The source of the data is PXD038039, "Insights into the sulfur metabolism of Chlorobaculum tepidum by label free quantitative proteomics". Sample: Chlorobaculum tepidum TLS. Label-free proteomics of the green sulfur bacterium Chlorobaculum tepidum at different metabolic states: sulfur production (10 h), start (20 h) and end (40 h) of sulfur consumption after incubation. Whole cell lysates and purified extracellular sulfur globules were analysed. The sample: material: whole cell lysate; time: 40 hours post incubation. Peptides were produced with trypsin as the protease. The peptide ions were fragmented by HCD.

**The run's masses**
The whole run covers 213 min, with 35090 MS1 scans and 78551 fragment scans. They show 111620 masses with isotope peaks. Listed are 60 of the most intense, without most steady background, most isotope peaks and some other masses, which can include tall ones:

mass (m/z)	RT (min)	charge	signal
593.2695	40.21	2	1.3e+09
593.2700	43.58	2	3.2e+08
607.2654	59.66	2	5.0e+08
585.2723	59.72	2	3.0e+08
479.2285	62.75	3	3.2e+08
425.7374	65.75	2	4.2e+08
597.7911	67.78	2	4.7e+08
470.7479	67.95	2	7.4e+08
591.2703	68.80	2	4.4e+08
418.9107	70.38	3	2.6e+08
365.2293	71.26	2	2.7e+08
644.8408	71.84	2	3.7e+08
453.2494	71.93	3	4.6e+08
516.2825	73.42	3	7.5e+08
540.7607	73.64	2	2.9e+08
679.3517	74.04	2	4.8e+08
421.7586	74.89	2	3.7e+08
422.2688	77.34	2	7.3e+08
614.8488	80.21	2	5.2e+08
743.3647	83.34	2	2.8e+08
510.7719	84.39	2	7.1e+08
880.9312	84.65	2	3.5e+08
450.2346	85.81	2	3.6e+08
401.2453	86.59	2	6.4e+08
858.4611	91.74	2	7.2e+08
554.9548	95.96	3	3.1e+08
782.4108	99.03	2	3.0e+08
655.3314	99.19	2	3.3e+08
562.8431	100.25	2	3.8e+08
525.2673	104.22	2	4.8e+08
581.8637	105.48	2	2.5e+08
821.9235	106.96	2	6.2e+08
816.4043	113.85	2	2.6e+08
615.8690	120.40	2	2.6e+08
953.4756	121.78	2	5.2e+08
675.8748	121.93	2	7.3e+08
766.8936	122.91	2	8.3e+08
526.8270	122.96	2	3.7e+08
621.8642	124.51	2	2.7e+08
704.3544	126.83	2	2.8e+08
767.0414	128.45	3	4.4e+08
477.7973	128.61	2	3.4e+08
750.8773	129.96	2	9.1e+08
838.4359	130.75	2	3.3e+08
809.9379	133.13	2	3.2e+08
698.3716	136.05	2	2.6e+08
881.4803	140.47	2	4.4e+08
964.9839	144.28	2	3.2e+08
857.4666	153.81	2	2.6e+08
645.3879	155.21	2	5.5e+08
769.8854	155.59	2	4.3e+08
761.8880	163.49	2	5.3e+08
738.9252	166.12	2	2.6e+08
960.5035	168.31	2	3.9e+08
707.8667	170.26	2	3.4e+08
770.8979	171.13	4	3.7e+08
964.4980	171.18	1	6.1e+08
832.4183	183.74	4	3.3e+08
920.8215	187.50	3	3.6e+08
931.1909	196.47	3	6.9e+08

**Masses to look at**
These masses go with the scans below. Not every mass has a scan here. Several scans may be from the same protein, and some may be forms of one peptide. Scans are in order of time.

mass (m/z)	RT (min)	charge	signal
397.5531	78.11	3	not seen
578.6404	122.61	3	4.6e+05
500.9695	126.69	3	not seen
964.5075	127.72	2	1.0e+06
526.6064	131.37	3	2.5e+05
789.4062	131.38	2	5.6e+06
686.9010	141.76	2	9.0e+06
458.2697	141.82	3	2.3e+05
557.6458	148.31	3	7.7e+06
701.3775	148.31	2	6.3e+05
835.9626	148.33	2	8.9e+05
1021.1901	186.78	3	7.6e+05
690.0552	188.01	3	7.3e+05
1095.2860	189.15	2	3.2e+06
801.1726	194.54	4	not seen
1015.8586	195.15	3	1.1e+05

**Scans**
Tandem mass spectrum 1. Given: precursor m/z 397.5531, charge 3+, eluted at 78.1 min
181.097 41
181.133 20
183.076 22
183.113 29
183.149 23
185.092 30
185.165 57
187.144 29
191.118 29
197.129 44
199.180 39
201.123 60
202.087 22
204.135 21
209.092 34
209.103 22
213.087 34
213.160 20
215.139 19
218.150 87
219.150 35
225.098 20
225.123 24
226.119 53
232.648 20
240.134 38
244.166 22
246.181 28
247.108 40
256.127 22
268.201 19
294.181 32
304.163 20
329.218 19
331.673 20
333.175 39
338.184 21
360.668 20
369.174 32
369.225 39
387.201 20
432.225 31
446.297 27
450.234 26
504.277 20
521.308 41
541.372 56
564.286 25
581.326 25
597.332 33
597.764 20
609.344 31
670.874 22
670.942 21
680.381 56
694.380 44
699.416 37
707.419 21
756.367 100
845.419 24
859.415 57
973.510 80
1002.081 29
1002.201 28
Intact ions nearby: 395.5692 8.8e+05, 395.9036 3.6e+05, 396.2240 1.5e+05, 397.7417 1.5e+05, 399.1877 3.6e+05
Suggested sequence: unknown

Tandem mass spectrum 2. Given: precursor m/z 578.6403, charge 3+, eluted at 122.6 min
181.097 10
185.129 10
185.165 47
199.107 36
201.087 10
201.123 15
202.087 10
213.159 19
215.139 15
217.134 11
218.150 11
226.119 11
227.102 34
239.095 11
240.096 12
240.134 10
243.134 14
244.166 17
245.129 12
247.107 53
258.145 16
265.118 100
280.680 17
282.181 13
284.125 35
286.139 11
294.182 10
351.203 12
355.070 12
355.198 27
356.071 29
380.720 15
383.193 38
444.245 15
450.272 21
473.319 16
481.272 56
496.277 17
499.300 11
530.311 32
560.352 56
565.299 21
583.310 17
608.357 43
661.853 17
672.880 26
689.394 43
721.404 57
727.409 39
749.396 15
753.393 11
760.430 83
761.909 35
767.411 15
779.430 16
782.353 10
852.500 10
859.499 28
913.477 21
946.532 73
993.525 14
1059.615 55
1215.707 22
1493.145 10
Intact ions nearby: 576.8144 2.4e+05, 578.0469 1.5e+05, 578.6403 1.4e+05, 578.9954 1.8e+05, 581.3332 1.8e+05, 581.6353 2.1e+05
Suggested sequence: EYPEGVLSVAESGLKR
Chance of being right: 99%
Protein: Indole-3-glycerol phosphate synthase (trpC, Q8KBW1)
Matched peaks: 199.11 is int. PE-CO, 201.09 is int. AE, 201.12 is int. LS, 227.10 is int. PE, 240.13 is int. SVA-H2O, 258.15 is int. SVA, 265.12 is a2, 280.68 is y5 2+, 284.13 is int. PEG, 286.14 is int. EGV, 380.72 is y7 2+, 383.19 is int. PEGV, 473.32 is y4, 481.27 is y14 3+, 496.28 is int. PEGVL, 530.31 is y10 2+, 560.35 is y5, 583.31 is int. PEGVLS, 608.36 is y12 2+, 672.88 is y13 2+, 689.39 is y6, 721.40 is y14 2+, 760.43 is y7, 859.50 is y8, 946.53 is y9, 1059.62 is y10, 1215.71 is y12
Likely interfering peptide: IVSISNKDVTIDVGFK [z=3] - 213.16 is b2, 294.18 is y2, 351.20 is y3, 450.27 is y4, 565.30 is y5, 779.43 is y7, 993.53 is y9

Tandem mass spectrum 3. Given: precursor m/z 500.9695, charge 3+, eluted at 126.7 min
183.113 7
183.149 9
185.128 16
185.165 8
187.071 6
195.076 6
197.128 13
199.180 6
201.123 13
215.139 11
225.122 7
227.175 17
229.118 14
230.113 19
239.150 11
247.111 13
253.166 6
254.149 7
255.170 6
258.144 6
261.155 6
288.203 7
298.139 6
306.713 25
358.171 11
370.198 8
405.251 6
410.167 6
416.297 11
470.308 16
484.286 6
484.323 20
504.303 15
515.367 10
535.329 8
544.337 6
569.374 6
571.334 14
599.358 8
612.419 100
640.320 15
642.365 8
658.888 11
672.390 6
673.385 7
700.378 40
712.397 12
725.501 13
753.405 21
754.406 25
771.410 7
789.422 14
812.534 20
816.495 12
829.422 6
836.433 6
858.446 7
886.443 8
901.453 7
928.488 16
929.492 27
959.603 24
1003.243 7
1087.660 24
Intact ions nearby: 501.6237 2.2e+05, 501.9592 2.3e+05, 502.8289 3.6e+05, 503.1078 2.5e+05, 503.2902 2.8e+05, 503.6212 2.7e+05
Suggested sequence: AITQQFSIPVLRK
Chance of being right: 99%
Protein: Indole-3-glycerol phosphate synthase (trpC, Q8KBW1)
Matched peaks: 185.13 is b2, 306.71 is y5 2+, 358.17 is int. TQQ, 416.30 is y3, 515.37 is y4, 535.33 is y9-H2O 2+, 544.34 is y9 2+, 599.36 is y10-H2O 2+, 612.42 is y5, 658.89 is y11 2+, 725.50 is y6, 812.53 is y7, 959.60 is y8, 1087.66 is y9

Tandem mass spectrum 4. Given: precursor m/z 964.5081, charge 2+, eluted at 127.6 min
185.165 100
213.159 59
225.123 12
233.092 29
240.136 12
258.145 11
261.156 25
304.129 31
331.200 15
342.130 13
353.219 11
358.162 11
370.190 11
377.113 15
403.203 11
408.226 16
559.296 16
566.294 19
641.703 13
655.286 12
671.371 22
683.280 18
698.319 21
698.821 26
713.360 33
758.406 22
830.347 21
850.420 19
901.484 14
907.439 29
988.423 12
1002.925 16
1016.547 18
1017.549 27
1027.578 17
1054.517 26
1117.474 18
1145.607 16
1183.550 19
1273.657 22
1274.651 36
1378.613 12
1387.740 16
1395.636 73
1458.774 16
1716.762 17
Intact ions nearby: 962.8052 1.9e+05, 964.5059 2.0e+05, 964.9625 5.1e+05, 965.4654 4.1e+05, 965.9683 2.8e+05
Suggested sequence: ELDIAIEQGSTIVGVNNR
Chance of being right: 90%
Protein: Indole-3-glycerol phosphate synthase (trpC, Q8KBW1)
Matched peaks: 225.12 is b2-H2O, 358.16 is b3, 403.20 is y3, 559.30 is y5, 1016.55 is y10, 1273.66 is y12

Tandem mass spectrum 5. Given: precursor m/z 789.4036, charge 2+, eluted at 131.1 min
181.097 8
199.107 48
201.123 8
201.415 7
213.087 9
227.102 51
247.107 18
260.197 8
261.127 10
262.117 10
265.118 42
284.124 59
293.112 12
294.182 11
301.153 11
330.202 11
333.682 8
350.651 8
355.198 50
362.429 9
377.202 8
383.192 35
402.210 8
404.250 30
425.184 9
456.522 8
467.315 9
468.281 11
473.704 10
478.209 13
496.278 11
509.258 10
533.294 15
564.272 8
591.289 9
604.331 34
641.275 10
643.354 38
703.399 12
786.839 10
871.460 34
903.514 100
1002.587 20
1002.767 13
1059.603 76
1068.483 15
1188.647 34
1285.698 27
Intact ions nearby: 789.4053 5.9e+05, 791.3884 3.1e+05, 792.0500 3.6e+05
Compared with scan 2, the neutral mass is about 156.11 Da lighter. Moved by the same mass: scan 2's y5 to 404.25 (y4 here), y6 to 533.29 (y5 here), y7 to 604.33 (y6 here), y8 to 703.40 (y7 here), y10 to 903.51 (y9 here).
Suggested sequence: EYPEGVLSVAESGLK
Chance of being right: 99%
Protein: Indole-3-glycerol phosphate synthase (trpC, Q8KBW1)
Matched peaks: 199.11 is int. PE-CO, 201.12 is int. LS, 227.10 is int. PE, 260.20 is y2, 265.12 is a2, 284.12 is int. PEG, 293.11 is b2, 383.19 is int. PEGV, 404.25 is y4, 496.28 is int. PEGVL, 533.29 is y5, 604.33 is y6, 643.35 is y13 2+, 703.40 is y7, 903.51 is y9, 1002.59 is y10, 1059.60 is y11, 1188.65 is y12, 1285.70 is y13

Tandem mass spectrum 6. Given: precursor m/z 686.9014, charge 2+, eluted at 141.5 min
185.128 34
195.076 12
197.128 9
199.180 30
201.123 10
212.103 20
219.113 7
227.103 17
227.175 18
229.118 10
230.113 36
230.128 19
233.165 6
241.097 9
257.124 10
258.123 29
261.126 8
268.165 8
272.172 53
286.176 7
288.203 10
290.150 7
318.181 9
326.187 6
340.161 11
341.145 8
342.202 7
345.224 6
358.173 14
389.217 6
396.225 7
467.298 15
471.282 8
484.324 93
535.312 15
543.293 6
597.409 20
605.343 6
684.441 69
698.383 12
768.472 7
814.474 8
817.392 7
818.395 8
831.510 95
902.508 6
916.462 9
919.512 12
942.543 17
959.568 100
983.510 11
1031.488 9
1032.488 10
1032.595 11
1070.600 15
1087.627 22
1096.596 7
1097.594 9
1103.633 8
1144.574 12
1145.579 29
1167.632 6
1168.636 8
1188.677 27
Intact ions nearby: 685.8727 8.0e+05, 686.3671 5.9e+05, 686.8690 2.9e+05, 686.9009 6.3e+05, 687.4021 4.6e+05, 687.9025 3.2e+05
Against scan 3, the neutral mass is about 128.10 Da lighter. Shared peaks include that scan's b2. Shifted by that mass: that scan's y3 to 288.20 (y2 here), y5 to 484.32 (y4 here), y6 to 597.41 (y5 here), y7 to 684.44 (y6 here), y8 to 831.51 (y7 here).
Suggested sequence: AITQQFSIPVLR
Chance of being right: 99%
Protein: Indole-3-glycerol phosphate synthase (trpC, Q8KBW1)
Matched peaks: 185.13 is b2, 197.13 is int. PV, 201.12 is int. SI, 212.10 is int. TQ-H2O, 230.11 is int. TQ, 257.12 is int. QQ, 268.17 is b3-H2O, 286.18 is b3, 288.20 is y2, 340.16 is int. TQQ-H2O, 358.17 is int. TQQ, 396.23 is b4-H2O, 467.30 is y4-NH3, 471.28 is y8-H2O 2+, 484.32 is y4, 535.31 is y9-H2O 2+, 597.41 is y5, 684.44 is y6, 831.51 is y7, 942.54 is y8-NH3, 959.57 is y8, 1070.60 is y9-NH3, 1087.63 is y9, 1188.68 is y10

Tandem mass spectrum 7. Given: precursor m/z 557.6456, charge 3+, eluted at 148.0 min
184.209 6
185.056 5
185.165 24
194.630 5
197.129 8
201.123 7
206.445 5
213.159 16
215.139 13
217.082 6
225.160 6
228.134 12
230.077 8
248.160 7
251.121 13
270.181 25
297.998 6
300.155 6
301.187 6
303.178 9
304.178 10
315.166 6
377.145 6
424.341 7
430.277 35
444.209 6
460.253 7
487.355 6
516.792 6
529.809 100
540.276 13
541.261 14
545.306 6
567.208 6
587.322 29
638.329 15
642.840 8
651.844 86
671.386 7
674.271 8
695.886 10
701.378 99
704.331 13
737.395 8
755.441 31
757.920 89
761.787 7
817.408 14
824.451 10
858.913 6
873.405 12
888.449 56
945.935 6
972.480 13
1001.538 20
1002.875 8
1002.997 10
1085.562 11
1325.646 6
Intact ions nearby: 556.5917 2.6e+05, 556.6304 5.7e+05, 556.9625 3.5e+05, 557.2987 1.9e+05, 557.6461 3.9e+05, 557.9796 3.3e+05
Suggested sequence: GVLVEDFRPLDIAAR
Chance of being right: 99%
Protein: Indole-3-glycerol phosphate synthase (trpC, Q8KBW1)
Matched peaks: 185.17 is int. VL-CO, 213.16 is int. VL, 270.18 is b3, 300.16 is int. DIA, 304.18 is int. FR, 430.28 is y4, 529.81 is y9 2+, 545.31 is y5, 587.32 is y10 2+, 642.84 is y11-H2O 2+, 651.84 is y11 2+, 701.38 is y12 2+, 755.44 is y7, 757.92 is y13 2+

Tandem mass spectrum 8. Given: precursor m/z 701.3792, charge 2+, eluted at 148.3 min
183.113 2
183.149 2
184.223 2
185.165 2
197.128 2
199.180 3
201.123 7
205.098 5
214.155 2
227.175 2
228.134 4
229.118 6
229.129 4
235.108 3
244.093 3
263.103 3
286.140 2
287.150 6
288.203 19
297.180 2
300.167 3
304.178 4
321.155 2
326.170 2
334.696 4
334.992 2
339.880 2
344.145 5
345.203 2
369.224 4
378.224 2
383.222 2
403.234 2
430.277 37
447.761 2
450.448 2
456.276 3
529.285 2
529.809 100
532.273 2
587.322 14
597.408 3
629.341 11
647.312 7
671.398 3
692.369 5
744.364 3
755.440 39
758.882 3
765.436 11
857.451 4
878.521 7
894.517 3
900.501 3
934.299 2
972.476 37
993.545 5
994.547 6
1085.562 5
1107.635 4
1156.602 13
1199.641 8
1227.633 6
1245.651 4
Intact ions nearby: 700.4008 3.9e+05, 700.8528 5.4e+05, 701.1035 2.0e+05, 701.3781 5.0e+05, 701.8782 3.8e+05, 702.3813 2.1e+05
Compared with scan 7, the neutral mass is about 269.17 Da lighter. The two peak together, so the shorter may have broken off the longer in the ion source. Recurring here: that scan's y4, y7, y9 2+ and y10 2+.
Suggested sequence: VEDFRPLDIAAR
Chance of being right: 99%
Protein: Indole-3-glycerol phosphate synthase (trpC, Q8KBW1)
Matched peaks: 201.12 is a2, 229.12 is b2, 229.13 is y2-NH3, 235.11 is int. DF-CO, 263.10 is int. DF, 300.17 is y3-NH3, 304.18 is int. FR, 326.17 is int. PLD, 344.15 is b3, 378.22 is y7 2+, 430.28 is y4, 447.76 is y8-NH3 2+, 456.28 is y8 2+, 529.81 is y9 2+, 587.32 is y10 2+, 647.31 is b5, 692.37 is prec-H2O 2+, 744.36 is b6, 755.44 is y7, 857.45 is b7, 894.52 is y8-NH3, 972.48 is b8, 1085.56 is b9, 1156.60 is b10, 1199.64 is a11, 1227.63 is b11

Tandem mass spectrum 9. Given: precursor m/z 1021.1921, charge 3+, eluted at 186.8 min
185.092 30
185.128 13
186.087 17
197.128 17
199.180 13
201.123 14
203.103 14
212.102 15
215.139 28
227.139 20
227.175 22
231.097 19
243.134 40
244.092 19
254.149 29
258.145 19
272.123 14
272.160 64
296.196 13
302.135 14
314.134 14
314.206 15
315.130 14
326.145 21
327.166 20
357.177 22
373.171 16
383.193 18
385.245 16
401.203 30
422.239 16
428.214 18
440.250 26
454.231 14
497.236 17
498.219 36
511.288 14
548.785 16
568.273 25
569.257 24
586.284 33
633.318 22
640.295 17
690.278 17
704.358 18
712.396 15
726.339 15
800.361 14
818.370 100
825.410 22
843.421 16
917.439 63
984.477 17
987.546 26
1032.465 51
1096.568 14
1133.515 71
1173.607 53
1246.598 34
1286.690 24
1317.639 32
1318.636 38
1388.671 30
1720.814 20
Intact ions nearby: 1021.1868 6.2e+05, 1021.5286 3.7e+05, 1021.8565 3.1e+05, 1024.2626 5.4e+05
Suggested sequence: RDDVLLM[Oxidation]QDAGFDAVLIGEGLLASEELR
Chance of being right: 60%
Alternative assignments: anything else (40%)
Protein: Indole-3-glycerol phosphate synthase (trpC, Q8KBW1), if the peptide is right
Matched peaks: 633.32 is y5, 704.36 is y6, 712.40 is b6, 987.55 is y9, 1173.61 is y11, 1286.69 is y12

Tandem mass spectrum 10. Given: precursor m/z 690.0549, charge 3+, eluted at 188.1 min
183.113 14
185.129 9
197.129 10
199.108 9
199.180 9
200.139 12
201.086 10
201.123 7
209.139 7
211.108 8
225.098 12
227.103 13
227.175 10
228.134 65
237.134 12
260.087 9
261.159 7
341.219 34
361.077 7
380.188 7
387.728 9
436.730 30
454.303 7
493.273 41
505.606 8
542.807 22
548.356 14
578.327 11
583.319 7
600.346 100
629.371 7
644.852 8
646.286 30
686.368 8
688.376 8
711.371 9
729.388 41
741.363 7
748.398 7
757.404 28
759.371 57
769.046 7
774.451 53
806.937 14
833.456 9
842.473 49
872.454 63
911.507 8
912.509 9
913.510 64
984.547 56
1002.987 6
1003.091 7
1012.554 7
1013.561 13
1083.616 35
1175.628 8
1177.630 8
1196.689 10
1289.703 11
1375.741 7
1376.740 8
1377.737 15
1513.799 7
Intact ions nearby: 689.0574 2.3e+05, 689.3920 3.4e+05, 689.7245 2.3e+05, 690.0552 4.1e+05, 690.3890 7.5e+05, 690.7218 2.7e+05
Suggested sequence: LM[Oxidation]GADAALLIVAALEPSQLR
Chance of being right: 90%
Protein: Indole-3-glycerol phosphate synthase (trpC, Q8KBW1)
Matched peaks: 185.13 is int. AL, 197.13 is b2-CH4SO, 199.11 is int. EP-CO, 199.18 is int. LL-CO, 227.10 is int. EP, 227.18 is int. LL, 583.32 is y5-NH3, 600.35 is y5, 646.29 is b7, 711.37 is y6-H2O, 729.39 is y6, 741.36 is b8-H2O, 759.37 is b8, 842.47 is y7, 872.45 is b9, 913.51 is y8, 984.55 is y9, 1083.62 is y10, 1196.69 is y11

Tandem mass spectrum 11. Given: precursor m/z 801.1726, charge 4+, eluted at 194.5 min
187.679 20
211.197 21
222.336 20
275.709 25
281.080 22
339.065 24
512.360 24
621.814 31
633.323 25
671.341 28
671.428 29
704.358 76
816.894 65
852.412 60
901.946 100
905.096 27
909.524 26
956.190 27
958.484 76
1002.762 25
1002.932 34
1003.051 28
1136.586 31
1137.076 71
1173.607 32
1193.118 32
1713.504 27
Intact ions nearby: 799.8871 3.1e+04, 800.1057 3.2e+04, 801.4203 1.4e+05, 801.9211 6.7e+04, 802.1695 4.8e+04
Suggested sequence: RRDDVLLMQDAGFDAVLIGEGLLASEELR
Chance of being right: 90%
Protein: Indole-3-glycerol phosphate synthase (trpC, Q8KBW1)
Matched peaks: 621.81 is b10 2+, 633.32 is y5, 704.36 is y6, 816.89 is b14 2+, 852.41 is b15 2+, 901.95 is b16 2+, 958.48 is b17 2+, 1136.59 is b21 2+, 1173.61 is y11, 1193.12 is b22 2+

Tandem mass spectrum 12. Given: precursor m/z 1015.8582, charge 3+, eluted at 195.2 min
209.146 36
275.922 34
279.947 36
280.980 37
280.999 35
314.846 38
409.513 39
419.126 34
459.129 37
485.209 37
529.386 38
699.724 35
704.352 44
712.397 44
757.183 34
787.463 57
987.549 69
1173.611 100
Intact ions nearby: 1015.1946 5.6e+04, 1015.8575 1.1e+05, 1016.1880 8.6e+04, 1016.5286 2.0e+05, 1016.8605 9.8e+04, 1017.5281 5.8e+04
Suggested sequence: RDDVLLMQDAGFDAVLIGEGLLASEELR
Chance of being right: 60%
Alternative assignments: anything else (40%)
Protein: Indole-3-glycerol phosphate synthase (trpC, Q8KBW1), if the peptide is right
Matched peaks: 704.35 is y6, 712.40 is b6, 987.55 is y9, 1173.61 is y11

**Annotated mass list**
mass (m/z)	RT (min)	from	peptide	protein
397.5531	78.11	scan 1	unlabelled	-
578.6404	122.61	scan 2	EYPEGVLSVAESGLKR	trpC
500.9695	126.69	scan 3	AITQQFSIPVLRK	trpC
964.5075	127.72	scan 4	ELDIAIEQGSTIVGVNNR	trpC
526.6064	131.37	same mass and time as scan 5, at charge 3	EYPEGVLSVAESGLK	trpC
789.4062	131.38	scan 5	EYPEGVLSVAESGLK	trpC
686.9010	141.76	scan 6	AITQQFSIPVLR	trpC
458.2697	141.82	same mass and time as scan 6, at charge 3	AITQQFSIPVLR	trpC
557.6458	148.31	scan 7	GVLVEDFRPLDIAAR	trpC
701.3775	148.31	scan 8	VEDFRPLDIAAR	trpC
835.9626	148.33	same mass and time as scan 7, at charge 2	GVLVEDFRPLDIAAR	trpC
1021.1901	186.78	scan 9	RDDVLLM[Oxidation]QDAGFDAVLIGEGLLASEELR (uncertain)	trpC, if the peptide is right
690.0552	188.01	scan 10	LM[Oxidation]GADAALLIVAALEPSQLR	trpC
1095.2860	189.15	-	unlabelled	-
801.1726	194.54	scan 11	RRDDVLLMQDAGFDAVLIGEGLLASEELR	trpC
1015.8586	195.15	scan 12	RDDVLLMQDAGFDAVLIGEGLLASEELR (uncertain)	trpC, if the peptide is right

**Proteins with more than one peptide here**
- Scans 2, 3, 4, 5, 6, 7, 8, 10 and 11: 9 peptides of Indole-3-glycerol phosphate synthase (trpC, Q8KBW1). These scans cover residues 65-79, 106-118, 132-151, 173-190 and 208-251 of its 256 residues. Scans 9 and 12 may belong here too.